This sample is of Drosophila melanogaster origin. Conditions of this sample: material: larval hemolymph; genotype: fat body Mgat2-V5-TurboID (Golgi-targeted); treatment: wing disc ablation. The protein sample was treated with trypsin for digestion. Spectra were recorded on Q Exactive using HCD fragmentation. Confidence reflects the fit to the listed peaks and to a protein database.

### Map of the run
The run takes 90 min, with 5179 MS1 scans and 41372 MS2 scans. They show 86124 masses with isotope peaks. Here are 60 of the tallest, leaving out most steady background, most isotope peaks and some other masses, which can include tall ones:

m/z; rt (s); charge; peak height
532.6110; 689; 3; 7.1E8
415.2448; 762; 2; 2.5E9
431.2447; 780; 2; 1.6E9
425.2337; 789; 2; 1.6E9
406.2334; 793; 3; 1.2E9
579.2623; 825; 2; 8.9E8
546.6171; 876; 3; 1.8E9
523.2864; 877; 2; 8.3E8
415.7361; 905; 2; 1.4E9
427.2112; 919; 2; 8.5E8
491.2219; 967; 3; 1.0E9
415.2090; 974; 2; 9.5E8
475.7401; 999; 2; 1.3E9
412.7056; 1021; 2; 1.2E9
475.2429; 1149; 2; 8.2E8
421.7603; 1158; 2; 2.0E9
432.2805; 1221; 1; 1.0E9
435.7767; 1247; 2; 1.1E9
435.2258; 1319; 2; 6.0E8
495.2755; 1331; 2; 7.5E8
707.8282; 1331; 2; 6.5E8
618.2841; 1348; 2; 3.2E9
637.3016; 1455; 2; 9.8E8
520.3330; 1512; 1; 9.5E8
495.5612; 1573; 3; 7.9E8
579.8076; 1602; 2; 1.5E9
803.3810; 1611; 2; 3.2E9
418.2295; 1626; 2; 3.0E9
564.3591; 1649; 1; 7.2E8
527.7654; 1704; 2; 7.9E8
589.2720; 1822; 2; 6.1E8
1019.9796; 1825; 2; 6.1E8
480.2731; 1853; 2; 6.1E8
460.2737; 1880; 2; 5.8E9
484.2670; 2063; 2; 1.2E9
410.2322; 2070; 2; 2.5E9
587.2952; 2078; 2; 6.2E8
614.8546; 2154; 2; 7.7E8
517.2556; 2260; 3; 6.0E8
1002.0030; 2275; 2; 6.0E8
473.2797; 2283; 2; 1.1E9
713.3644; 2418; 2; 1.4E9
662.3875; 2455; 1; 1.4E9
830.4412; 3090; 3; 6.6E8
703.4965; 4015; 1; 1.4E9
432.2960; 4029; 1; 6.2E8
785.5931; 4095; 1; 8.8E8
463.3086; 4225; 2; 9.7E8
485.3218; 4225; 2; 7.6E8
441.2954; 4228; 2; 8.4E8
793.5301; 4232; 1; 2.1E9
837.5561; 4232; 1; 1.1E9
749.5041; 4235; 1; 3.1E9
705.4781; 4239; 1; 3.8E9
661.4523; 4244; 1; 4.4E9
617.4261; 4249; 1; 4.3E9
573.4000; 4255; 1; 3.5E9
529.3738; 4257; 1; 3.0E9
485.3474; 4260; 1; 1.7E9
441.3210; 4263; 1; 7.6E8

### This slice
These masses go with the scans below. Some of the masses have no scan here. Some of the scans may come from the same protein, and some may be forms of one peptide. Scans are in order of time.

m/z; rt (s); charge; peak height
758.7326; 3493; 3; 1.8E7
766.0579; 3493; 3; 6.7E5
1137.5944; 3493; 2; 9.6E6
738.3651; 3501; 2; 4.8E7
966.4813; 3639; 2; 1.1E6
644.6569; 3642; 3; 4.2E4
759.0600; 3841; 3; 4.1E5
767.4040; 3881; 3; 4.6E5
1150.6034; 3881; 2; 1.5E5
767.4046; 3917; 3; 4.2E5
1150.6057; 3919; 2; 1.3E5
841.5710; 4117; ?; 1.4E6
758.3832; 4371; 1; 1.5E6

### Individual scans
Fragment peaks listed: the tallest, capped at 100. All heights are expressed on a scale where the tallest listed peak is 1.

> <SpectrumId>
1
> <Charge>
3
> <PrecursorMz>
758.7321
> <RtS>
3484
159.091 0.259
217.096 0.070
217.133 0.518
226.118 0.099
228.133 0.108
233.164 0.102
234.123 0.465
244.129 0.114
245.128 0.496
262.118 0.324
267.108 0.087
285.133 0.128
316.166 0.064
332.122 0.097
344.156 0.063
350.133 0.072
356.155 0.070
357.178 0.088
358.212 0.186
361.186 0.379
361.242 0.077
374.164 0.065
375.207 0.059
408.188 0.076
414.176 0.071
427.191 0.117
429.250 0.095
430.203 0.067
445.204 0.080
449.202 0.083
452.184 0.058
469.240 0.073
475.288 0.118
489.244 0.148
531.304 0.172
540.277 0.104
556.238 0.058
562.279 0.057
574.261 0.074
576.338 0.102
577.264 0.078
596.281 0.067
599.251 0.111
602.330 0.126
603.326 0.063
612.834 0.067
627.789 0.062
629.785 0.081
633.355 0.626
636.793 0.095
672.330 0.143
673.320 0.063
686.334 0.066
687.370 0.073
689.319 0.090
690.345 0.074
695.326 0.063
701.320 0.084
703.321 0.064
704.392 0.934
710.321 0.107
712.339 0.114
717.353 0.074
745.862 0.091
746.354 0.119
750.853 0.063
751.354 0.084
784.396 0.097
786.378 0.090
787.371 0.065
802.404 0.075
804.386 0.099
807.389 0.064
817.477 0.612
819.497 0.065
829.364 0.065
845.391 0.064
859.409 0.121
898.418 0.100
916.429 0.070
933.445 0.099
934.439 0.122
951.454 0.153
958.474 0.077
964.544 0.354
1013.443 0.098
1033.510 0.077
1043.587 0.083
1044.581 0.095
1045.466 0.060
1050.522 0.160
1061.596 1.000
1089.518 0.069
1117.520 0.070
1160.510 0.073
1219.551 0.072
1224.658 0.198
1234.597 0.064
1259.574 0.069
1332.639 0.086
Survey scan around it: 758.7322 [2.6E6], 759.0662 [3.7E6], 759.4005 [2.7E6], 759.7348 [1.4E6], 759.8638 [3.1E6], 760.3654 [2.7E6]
Possible peptides:
1. NFVQIDSFVYPFIAGTNTIK - 99%
Source protein: Larval serum protein 1 gamma chain (Lsp1gamma, P11997)
Marked peaks: internal PF-28 217.133, internal VQ 228.133, a2 234.123, internal PF 245.128, b2 262.118, internal DSF-18 332.122, b3-17 344.156, internal DSF 350.133, internal QID 357.178, internal PFI 358.212, b3 361.186, y3 361.242, internal GTNT 374.164, internal YPF 408.188, internal PFIA 429.250, internal DSFV 449.202, y4 475.288, b4 489.244, y10^2+ 531.304, y5 576.338, b5 602.330, y11^2+ 612.834, y6 633.355, y7-17 687.370, y7 704.392, b6 717.353, b7-18 786.378, b7 804.386, y8 817.477, b8-18 933.445, b8 951.454, y9 964.544, y10-18 1043.587, y10-18 iso1 1044.581, b9 1050.522, y10 1061.596, y11 1224.658

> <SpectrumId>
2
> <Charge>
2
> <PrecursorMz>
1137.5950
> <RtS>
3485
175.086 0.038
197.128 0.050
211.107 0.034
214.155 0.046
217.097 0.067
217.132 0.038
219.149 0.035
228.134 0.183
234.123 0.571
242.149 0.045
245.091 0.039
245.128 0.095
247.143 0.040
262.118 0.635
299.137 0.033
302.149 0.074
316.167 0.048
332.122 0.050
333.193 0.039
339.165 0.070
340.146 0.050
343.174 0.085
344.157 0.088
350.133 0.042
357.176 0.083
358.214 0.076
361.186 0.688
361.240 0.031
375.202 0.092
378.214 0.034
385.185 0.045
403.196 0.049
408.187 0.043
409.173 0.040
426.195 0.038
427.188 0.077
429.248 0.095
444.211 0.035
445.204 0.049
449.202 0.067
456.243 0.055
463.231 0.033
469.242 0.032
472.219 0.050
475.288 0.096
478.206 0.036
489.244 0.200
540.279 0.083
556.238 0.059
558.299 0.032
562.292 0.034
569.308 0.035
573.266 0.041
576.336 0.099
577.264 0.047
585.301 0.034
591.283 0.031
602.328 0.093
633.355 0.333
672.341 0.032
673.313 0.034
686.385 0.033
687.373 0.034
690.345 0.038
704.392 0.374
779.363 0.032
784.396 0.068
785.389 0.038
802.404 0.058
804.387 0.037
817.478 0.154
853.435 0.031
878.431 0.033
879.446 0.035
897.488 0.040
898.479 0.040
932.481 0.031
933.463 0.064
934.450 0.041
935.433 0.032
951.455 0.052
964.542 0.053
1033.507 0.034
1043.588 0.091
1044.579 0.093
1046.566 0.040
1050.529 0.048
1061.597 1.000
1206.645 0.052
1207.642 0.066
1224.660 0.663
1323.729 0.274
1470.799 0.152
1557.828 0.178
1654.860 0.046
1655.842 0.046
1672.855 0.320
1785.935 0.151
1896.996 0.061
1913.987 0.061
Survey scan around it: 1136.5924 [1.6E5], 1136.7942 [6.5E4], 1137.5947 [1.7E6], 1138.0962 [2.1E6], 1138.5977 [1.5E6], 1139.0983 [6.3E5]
The same neutral mass as scan 1, at another charge and at about the same time. Shared peaks include that scan's y4, y5, y6, y7, y8, y9, y10 and y11.
Possible peptides:
1. NFVQIDSFVYPFIAGTNTIK - 99%
Source protein: Larval serum protein 1 gamma chain (Lsp1gamma, P11997)
Marked peaks: internal QI-28 214.155, internal PF-28 217.132, internal FV-28 219.149, internal VQ 228.134, a2 234.123, internal QI 242.149, b2-17 245.091, internal PF 245.128, internal FV 247.143, b2 262.118, internal DSF-18 332.122, a3 333.193, b3-18 343.174, b3-17 344.157, internal DSF 350.133, internal QID 357.176, internal PFI 358.214, b3 361.186, y3 361.240, internal FVQ 375.202, internal PFIA 429.248, internal QIDS 444.211, internal DSFV 449.202, internal VQID 456.243, b4-17 472.219, y4 475.288, b4 489.244, y5 576.336, b5-17 585.301, b5 602.328, y6 633.355, y7-18 686.385, y7 704.392, b7 804.387, y8 817.478, b8 951.455, y9 964.542, y10-18 1043.588, y10-17 1044.579, b9 1050.529, y10 1061.597, y11-18 1206.645, y11-17 1207.642, y11 1224.660, y12 1323.729, y13 1470.799, y14 1557.828, y15-17 1655.842, y15 1672.855, y16 1785.935, y17 1913.987

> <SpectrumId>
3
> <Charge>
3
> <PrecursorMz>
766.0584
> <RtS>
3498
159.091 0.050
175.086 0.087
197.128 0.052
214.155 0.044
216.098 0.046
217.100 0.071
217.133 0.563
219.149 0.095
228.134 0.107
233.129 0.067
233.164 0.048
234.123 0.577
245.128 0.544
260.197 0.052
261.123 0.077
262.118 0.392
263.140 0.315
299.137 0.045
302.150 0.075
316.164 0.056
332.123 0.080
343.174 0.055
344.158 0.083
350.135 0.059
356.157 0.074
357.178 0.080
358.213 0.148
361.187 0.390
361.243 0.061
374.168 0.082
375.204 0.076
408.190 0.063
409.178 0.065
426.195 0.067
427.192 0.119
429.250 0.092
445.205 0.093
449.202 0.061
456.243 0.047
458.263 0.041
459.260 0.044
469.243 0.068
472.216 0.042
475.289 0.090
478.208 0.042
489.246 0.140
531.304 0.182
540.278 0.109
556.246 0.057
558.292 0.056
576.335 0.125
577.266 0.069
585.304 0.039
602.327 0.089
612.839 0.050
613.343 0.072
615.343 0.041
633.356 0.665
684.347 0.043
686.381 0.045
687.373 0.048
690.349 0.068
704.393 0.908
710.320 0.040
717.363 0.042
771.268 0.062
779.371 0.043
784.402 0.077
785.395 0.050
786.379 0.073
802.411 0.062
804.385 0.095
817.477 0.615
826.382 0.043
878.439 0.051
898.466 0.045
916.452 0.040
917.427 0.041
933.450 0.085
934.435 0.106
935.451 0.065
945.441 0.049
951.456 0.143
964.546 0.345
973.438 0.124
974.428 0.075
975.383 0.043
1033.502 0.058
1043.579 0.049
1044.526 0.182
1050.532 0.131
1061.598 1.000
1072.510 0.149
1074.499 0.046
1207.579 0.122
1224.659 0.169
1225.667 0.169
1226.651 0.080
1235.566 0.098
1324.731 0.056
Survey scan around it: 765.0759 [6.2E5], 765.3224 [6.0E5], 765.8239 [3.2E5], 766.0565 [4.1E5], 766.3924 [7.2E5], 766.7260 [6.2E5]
Possible peptides: no reliable match

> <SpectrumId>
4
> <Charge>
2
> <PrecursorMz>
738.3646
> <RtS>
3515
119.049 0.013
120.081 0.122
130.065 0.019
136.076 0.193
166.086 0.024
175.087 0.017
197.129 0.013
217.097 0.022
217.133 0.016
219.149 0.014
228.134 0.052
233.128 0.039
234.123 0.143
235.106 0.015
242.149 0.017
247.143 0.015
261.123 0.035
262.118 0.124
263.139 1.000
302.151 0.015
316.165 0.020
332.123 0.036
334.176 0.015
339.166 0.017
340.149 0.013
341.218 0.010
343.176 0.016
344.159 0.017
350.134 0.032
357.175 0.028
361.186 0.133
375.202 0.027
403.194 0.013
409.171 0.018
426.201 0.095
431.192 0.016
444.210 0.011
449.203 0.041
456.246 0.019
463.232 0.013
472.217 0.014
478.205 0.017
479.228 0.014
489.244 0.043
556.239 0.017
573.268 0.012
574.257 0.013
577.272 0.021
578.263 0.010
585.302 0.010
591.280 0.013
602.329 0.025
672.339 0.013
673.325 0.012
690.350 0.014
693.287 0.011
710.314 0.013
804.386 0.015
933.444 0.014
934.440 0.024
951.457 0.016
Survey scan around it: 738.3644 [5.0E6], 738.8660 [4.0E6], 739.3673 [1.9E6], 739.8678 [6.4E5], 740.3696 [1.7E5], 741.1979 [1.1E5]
Compared with scan 1, the neutral mass is about 798.46 Da lighter. The peaks in common include that scan's b2, b3, b4, b5, b7 and b8. Shifted by that mass: scan 1's y9 to 166.086 (y1 here), y10 to 263.139 (y2 here), y11 to 426.201 (y3 here).
Possible peptides:
1. NFVQIDSFVYPF - 99%
Source protein: Larval serum protein 1 gamma chain (Lsp1gamma, P11997)
Marked peaks: imm(F) 120.081, imm(Y) 136.076, y1 166.086, internal SF-18 217.097, internal FV-28 219.149, internal VQ 228.134, internal YP-28 233.128, a2 234.123, internal SF 235.106, internal QI 242.149, internal FV 247.143, internal YP 261.123, b2 262.118, y2 263.139, internal SFV-18 316.165, internal DSF-18 332.123, internal SFV 334.176, internal VQI 341.218, b3-18 343.176, b3-17 344.159, internal DSF 350.134, internal QID 357.175, b3 361.186, internal FVQ 375.202, y3 426.201, internal QIDS 444.210, internal DSFV 449.203, internal VQID 456.246, b4-17 472.217, b4 489.244, b5-17 585.302, b5 602.329, y5 672.339, b7 804.386, b8-18 933.444, b8 951.457

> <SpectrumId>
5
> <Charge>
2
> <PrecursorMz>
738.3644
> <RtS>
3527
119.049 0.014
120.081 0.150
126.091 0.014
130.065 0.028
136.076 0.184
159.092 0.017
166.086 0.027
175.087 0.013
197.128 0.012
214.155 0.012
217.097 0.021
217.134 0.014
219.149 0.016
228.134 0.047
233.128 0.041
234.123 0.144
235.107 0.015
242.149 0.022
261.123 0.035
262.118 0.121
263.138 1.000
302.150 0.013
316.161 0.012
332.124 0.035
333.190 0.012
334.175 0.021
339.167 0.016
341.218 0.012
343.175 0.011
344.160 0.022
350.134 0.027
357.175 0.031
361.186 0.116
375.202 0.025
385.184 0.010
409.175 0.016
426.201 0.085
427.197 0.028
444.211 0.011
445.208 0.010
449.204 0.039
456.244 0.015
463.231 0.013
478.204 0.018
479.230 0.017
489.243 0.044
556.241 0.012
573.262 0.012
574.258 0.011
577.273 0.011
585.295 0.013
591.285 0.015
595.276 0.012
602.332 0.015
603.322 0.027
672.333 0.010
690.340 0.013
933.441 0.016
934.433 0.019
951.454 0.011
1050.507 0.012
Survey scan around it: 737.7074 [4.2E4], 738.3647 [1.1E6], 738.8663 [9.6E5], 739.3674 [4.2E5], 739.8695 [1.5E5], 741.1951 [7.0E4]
The same precursor as scan 4 and at about the same time. The peaks in common include that scan's b3, b4, b5, b8, y1, y2, y3 and y5.
Possible peptides:
1. NFVQIDSFVYPF - 99%
Source protein: Larval serum protein 1 gamma chain (Lsp1gamma, P11997)
Marked peaks: imm(F) 120.081, imm(Y) 136.076, y1 166.086, internal QI-28 214.155, internal SF-18 217.097, internal VQ 228.134, internal YP-28 233.128, a2 234.123, internal SF 235.107, internal QI 242.149, internal YP 261.123, b2 262.118, y2 263.138, internal DSF-18 332.124, a3 333.190, internal SFV 334.175, internal VQI 341.218, b3-18 343.175, b3-17 344.160, internal DSF 350.134, internal QID 357.175, b3 361.186, internal FVQ 375.202, y3 426.201, internal QIDS 444.211, internal DSFV 449.204, internal VQID 456.244, b4 489.243, b5 602.332, y5 672.333, b8-18 933.441, b8-17 934.433, b8 951.454

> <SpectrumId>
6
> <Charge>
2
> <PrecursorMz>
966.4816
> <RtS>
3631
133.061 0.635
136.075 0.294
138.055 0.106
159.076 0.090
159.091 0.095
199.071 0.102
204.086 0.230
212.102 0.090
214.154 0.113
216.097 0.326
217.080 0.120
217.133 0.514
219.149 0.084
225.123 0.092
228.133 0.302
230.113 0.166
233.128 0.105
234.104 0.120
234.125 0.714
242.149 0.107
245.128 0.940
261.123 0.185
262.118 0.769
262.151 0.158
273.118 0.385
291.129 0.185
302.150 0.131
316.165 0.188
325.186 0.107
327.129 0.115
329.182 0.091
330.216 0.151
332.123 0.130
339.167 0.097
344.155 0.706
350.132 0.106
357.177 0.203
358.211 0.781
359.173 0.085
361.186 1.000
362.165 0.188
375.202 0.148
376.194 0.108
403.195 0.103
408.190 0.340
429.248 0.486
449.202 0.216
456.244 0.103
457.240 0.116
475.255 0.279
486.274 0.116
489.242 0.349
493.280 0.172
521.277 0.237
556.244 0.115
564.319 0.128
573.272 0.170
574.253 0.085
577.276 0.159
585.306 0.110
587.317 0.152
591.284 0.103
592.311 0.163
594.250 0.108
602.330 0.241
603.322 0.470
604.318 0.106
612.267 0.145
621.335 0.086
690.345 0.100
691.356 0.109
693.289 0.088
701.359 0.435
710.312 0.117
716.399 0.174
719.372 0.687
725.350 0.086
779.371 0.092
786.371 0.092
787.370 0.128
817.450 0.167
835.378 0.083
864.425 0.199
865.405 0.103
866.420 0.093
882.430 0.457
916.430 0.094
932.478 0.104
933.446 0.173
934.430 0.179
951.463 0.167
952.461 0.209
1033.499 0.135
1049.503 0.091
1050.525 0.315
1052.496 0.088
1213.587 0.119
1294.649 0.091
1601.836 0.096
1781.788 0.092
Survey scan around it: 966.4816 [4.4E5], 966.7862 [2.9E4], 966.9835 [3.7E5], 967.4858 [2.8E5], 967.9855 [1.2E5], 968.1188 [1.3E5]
Relative to scan 1, this peptide measures about 342.23 Da lighter. The peaks in common include that scan's b2, b3, b4, b5, b8 and b9. Moved by the same mass: scan 1's y4 to 133.061 (y1 here), y6 to 291.129 (y3 here), y7 to 362.165 (y4 here), y8 to 475.255 (y5 here), y10 to 719.372 (y7 here).
Possible peptides:
1. NFVQIDSFVYPFIAGTN - 99%
Source protein: Larval serum protein 1 gamma chain (Lsp1gamma, P11997)
Marked peaks: y1 133.061, imm(Y) 136.075, internal GT 159.076, internal AGT-18 212.102, internal QI-28 214.154, y2-18 216.097, y2-17 217.080, internal PF-28 217.133, internal VQ 228.133, internal AGT 230.113, internal YP-28 233.128, a2 234.125, internal QI 242.149, internal PF 245.128, internal YP 261.123, b2 262.118, y3-18 273.118, y3 291.129, internal DSF-18 332.123, y4-18 344.155, internal DSF 350.132, internal QID 357.177, internal PFI 358.211, b3 361.186, y4 362.165, internal FVQ 375.202, internal YPF 408.190, internal PFIA 429.248, internal DSFV 449.202, internal VQID 456.244, y5-18 457.240, y5 475.255, internal PFIAG 486.274, b4 489.242, internal YPFI 521.277, b5-17 585.306, internal PFIAGT 587.317, b5 602.330, y7-18 701.359, y7 719.372, b7-18 786.371, y8-18 864.425, y8-17 865.405, y8 882.430, b8-18 933.446, b8-17 934.430, b8 951.463, b9-17 1033.499, b9 1050.525, b10 1213.587

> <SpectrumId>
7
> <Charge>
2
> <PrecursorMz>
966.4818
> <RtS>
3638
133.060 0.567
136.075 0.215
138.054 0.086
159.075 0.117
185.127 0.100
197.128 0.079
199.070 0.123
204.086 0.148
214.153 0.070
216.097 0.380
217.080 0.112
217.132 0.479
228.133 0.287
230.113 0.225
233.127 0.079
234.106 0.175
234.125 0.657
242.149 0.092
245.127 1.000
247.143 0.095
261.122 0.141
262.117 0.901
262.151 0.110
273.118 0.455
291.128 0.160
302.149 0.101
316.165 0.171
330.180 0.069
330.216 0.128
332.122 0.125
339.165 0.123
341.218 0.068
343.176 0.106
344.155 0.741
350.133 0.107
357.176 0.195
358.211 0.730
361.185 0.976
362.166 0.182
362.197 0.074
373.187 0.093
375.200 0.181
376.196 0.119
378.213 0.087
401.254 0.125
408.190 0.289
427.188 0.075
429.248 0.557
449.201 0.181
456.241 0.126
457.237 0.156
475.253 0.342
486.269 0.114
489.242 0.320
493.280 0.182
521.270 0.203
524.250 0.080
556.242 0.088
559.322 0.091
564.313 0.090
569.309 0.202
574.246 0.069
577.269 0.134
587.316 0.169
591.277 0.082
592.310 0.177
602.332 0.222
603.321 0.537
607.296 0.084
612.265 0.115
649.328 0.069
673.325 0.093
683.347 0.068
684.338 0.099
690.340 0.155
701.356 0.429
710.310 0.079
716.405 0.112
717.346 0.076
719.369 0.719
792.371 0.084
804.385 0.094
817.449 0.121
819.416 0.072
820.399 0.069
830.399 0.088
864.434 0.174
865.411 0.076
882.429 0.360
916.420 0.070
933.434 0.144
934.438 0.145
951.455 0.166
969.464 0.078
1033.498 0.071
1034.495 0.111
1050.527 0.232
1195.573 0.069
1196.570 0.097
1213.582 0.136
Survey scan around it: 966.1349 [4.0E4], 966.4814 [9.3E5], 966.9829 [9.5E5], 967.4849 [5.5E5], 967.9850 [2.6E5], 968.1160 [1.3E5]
The same precursor as scan 6 and at about the same time. The peaks in common include that scan's b9, b10, y1, y3, y4, y5, y7 and y8.
Possible peptides:
1. NFVQIDSFVYPFIAGTN - 99%
Source protein: Larval serum protein 1 gamma chain (Lsp1gamma, P11997)
Marked peaks: y1 133.060, imm(Y) 136.075, internal GT 159.075, internal IA 185.127, internal QI-28 214.153, y2-18 216.097, y2-17 217.080, internal PF-28 217.132, internal VQ 228.133, internal AGT 230.113, internal YP-28 233.127, y2 234.106, a2 234.125, internal QI 242.149, internal PF 245.127, internal FV 247.143, internal YP 261.122, b2 262.117, y3-18 273.118, y3 291.128, internal DSF-18 332.122, internal VQI 341.218, b3-18 343.176, b3-17 344.155, internal DSF 350.133, internal QID 357.176, internal PFI 358.211, b3 361.185, y4 362.166, internal FVQ 375.200, internal YPF 408.190, internal PFIA 429.248, internal DSFV 449.201, internal VQID 456.241, y5-18 457.237, y5 475.253, internal PFIAG 486.269, b4 489.242, internal YPFI 521.270, internal PFIAGT 587.316, b5 602.332, y7-18 701.356, b6 717.346, y7 719.369, b7 804.385, y8-17 865.411, y8 882.429, b8-18 933.434, b8-17 934.438, b8 951.455, b9-17 1033.498, b9 1050.527, b10-18 1195.573, b10-17 1196.570, b10 1213.582

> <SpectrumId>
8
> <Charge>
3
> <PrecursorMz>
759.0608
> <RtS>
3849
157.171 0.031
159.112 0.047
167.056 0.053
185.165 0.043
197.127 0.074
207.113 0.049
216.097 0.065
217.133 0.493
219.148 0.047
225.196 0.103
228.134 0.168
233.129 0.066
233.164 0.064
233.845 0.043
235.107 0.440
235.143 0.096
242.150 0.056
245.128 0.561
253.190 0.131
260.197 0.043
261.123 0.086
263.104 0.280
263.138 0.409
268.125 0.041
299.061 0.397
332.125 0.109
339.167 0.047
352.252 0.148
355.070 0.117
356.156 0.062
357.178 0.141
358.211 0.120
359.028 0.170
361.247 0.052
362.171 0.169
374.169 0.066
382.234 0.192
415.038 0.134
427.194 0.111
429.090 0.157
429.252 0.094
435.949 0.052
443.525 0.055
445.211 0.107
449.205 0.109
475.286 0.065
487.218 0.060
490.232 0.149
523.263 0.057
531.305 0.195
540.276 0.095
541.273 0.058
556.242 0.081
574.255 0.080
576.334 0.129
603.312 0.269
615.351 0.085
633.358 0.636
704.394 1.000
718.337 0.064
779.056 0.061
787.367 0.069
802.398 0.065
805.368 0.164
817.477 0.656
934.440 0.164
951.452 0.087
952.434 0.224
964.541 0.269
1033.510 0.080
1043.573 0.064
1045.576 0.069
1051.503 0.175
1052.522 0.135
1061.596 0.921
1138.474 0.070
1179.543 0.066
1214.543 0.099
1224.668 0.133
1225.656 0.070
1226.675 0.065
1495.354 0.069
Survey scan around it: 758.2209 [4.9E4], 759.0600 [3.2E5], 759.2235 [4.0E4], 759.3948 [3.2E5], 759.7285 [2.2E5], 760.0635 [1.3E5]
Compared with scan 2, the neutral mass is about 0.99 Da heavier. Shared peaks include that scan's y4, y5, y6, y7, y8, y9, y10 and y11. Shifted by that mass: that scan's b2 to 263.104, b3 to 362.171, b4 to 490.232, b5 to 603.312, b7 to 805.368.
Possible peptides:
1. N[+0.9840]FVQIDSFVYPFIAGTNTIK - 98%
Source protein: Larval serum protein 1 gamma chain (Lsp1gamma, P11997)
Marked peaks: internal TN 216.097, internal PF-28 217.133, internal VQ 228.134, internal YP-28 233.129, a2 235.107, internal VY-28 235.143, internal QI 242.150, internal PF 245.128, y2 260.197, internal YP 261.123, b2 263.104, internal VY 263.138, internal QID 357.178, internal PFI 358.211, y3 361.247, b3 362.171, internal GTNT 374.169, internal PFIA 429.252, internal DSFV 449.205, y4 475.286, b4 490.232, y10^2+ 531.305, y5 576.334, b5 603.312, y6-18 615.351, y6 633.358, y7 704.394, b6 718.337, b7-18 787.367, b7 805.368, y8 817.477, b8-18 934.440, b8 952.434, y9 964.541, b9-18 1033.510, y10-18 1043.573, b9 1051.503, y10 1061.596, y11 1224.668

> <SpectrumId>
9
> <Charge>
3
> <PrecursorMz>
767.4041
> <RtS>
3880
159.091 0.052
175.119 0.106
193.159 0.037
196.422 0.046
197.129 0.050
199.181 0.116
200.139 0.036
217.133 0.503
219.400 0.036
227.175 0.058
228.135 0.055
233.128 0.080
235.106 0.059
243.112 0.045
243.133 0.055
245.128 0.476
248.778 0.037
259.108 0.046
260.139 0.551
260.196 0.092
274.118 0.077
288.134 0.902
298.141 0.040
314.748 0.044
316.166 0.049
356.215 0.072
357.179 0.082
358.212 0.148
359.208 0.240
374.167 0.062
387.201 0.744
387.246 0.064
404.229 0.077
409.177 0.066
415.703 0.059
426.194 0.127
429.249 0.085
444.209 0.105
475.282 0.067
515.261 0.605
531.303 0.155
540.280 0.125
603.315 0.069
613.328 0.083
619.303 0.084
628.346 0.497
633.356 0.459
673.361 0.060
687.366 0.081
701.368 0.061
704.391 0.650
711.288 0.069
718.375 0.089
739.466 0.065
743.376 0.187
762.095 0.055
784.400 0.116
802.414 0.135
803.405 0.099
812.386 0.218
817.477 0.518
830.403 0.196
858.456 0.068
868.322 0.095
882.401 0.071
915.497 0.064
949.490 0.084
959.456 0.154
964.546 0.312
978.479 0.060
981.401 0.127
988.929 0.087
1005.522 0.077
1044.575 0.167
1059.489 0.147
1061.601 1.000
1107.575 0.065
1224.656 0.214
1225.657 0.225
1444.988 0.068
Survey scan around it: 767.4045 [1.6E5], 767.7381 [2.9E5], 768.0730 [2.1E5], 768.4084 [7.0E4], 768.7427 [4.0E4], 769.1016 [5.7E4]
Relative to scan 2, the neutral mass is about 26.02 Da heavier. The peaks in common include that scan's y4, y6, y7, y8, y9, y10 and y11. Shifted by that mass: scan 2's b2 to 288.134, b3 to 387.201, b4 to 515.261, b5 to 628.346, b7 to 830.403.
Possible peptides:
1. [+26.0157]-NFVQIDSFVYPFIAGTNTIK - 90%
Source protein: Larval serum protein 1 gamma chain (Lsp1gamma, P11997)
Marked peaks: internal VQ-28 200.139, internal PF-28 217.133, internal VQ 228.135, internal SF 235.106, internal PF 245.128, a2 260.139, y2 260.196, b2 288.134, internal QID 357.179, internal PFI 358.212, a3 359.208, internal GTNT 374.167, b3 387.201, internal PFIA 429.249, internal QIDS 444.209, y4 475.282, b4 515.261, y10^2+ 531.303, b5 628.346, y6 633.356, y7-17 687.366, y7 704.391, b6 743.376, a7 802.414, b7-18 812.386, y8 817.477, b7 830.403, b8-18 959.456, y9 964.546, y10-17 1044.575, y10 1061.601, y11 1224.656, y11 iso1 1225.657

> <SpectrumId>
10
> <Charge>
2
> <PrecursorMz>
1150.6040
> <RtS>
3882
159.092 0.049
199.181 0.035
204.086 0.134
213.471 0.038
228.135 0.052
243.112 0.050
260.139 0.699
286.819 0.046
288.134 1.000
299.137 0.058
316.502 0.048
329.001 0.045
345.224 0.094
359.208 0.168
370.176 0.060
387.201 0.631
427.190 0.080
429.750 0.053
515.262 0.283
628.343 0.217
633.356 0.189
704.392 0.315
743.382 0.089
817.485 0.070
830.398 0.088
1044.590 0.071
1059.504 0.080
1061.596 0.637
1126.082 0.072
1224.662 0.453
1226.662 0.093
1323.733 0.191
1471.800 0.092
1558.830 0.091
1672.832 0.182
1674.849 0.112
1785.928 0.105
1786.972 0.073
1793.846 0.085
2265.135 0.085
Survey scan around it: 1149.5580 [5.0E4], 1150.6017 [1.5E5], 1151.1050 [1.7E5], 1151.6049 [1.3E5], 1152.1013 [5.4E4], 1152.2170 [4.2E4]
Same neutral mass as scan 9, in a different charge state and at about the same time. Recurring here: scan 9's b5, b6, b7, y6, y7, y8, y10 and y11.
Possible peptides:
1. [+26.0157]-NFVQIDSFVYPFIAGTNTIK - 85%
Source protein: Larval serum protein 1 gamma chain (Lsp1gamma, P11997)
Marked peaks: internal VQ 228.135, a2 260.139, b2 288.134, a3 359.208, b3-17 370.176, b3 387.201, b4 515.262, b5 628.343, y6 633.356, y7 704.392, b6 743.382, y8 817.485, b7 830.398, b9-17 1059.504, y10 1061.596, y11 1224.662, y12 1323.733, y15 1672.832, y16 1785.928

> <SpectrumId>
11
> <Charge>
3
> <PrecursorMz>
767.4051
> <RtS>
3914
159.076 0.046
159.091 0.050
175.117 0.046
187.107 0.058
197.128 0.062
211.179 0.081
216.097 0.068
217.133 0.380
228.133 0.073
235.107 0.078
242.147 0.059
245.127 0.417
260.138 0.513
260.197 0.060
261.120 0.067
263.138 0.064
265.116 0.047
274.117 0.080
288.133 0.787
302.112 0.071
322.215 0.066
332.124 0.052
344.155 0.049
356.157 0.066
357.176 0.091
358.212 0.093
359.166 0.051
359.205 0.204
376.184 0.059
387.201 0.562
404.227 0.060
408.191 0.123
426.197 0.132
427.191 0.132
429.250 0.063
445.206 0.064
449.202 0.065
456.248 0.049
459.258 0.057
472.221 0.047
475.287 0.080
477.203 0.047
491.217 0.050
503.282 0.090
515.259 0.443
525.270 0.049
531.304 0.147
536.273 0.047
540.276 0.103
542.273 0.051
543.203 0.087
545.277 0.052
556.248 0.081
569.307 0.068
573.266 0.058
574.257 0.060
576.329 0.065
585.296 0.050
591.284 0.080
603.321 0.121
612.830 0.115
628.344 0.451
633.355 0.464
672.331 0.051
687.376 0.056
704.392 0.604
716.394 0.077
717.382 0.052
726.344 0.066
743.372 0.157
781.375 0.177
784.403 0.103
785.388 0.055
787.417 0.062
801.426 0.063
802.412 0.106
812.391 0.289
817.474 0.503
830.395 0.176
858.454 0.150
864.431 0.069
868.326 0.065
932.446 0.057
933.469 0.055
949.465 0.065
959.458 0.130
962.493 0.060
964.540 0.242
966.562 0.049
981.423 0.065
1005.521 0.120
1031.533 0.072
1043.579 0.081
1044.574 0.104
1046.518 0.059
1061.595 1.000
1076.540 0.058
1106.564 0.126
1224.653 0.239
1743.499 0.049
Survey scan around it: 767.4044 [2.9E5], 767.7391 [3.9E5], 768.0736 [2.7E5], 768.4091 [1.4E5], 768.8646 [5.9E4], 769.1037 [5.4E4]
The same neutral mass as scan 10, at another charge. The peaks in common include that scan's b5, b6, b7, y6, y7, y8, y10 and y11.
Possible peptides:
1. [+26.0157]-NFVQIDSFVYPFIAGTNTIK - 90%
Source protein: Larval serum protein 1 gamma chain (Lsp1gamma, P11997)
Marked peaks: internal GT 159.076, internal TN 216.097, internal PF-28 217.133, internal VQ 228.133, internal SF 235.107, internal QI 242.147, internal PF 245.127, a2 260.138, y2 260.197, internal YP 261.120, internal VY 263.138, b2 288.133, internal AGTN 344.155, internal QID 357.176, internal PFI 358.212, a3 359.205, b3 387.201, internal YPF 408.191, internal PFIA 429.250, internal DSFV 449.202, y4 475.287, b4 515.259, y10^2+ 531.304, y5 576.329, y11^2+ 612.830, b5 628.344, y6 633.355, y7-17 687.376, y7 704.392, b6-17 726.344, b6 743.372, b7-18 812.391, y8 817.474, b7 830.395, b8-18 959.458, y9 964.540, y10-18 1043.579, y10-17 1044.574, y10 1061.595, b9 1076.540, y11 1224.653

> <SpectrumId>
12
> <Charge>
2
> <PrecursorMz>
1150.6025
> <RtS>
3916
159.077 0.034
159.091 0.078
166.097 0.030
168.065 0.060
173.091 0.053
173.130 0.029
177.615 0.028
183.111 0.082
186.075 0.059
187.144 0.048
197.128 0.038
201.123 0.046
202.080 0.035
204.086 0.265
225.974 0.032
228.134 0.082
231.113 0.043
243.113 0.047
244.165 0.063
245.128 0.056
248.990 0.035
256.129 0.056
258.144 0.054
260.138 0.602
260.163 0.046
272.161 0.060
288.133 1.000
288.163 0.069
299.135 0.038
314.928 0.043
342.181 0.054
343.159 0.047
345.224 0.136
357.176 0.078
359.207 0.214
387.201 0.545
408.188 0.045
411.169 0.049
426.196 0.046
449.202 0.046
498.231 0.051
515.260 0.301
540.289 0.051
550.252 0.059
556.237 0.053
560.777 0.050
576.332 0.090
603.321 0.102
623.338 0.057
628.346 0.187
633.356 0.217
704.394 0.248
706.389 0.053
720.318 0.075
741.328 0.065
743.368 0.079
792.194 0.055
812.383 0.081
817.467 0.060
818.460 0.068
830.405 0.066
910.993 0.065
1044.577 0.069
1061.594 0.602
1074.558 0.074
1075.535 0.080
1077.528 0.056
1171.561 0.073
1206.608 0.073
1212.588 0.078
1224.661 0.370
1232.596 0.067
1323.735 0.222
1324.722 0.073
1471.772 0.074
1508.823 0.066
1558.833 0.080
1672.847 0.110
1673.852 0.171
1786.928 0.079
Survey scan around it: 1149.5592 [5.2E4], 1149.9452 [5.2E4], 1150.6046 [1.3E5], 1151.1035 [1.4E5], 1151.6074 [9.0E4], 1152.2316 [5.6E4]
The same neutral mass as scan 9, in a different charge state. Shared peaks include scan 9's b5, b6, b7, y6, y7, y8, y10 and y11.
Possible peptides:
1. [+26.0157]-NFVQIDSFVYPFIAGTNTIK - 90%
Source protein: Larval serum protein 1 gamma chain (Lsp1gamma, P11997)
Marked peaks: internal GT 159.077, internal VQ 228.134, internal PF 245.128, a2 260.138, b2 288.133, internal QID 357.176, a3 359.207, b3 387.201, internal YPF 408.188, internal DSFV 449.202, b4-17 498.231, b4 515.260, y5 576.332, b5 628.346, y6 633.356, y7 704.394, b6 743.368, b7-18 812.383, y8 817.467, b7 830.405, y10-17 1044.577, y10 1061.594, y11 1224.661, y12 1323.735, y15 1672.847, y15 iso1 1673.852

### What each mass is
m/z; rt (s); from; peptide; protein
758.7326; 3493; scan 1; NFVQIDSFVYPFIAGTNTIK; Lsp1gamma
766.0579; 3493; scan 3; not assigned; -
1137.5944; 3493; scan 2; NFVQIDSFVYPFIAGTNTIK; Lsp1gamma
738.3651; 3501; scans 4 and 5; NFVQIDSFVYPF; Lsp1gamma
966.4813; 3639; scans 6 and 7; NFVQIDSFVYPFIAGTN; Lsp1gamma
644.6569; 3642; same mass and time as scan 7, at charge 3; NFVQIDSFVYPFIAGTN; Lsp1gamma
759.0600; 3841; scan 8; N[+0.9840]FVQIDSFVYPFIAGTNTIK; Lsp1gamma
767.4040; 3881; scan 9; [+26.0157]-NFVQIDSFVYPFIAGTNTIK; Lsp1gamma
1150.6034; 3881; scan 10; [+26.0157]-NFVQIDSFVYPFIAGTNTIK; Lsp1gamma
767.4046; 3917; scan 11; [+26.0157]-NFVQIDSFVYPFIAGTNTIK; Lsp1gamma
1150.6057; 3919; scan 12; [+26.0157]-NFVQIDSFVYPFIAGTNTIK; Lsp1gamma
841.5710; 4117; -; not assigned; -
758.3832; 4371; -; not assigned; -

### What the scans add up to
- Scans 1, 2, 4, 5, 6, 7, 8, 9, 10, 11 and 12: 3 peptides of Larval serum protein 1 gamma chain (Lsp1gamma, P11997). These scans cover residues 603-622 of its 772 residues.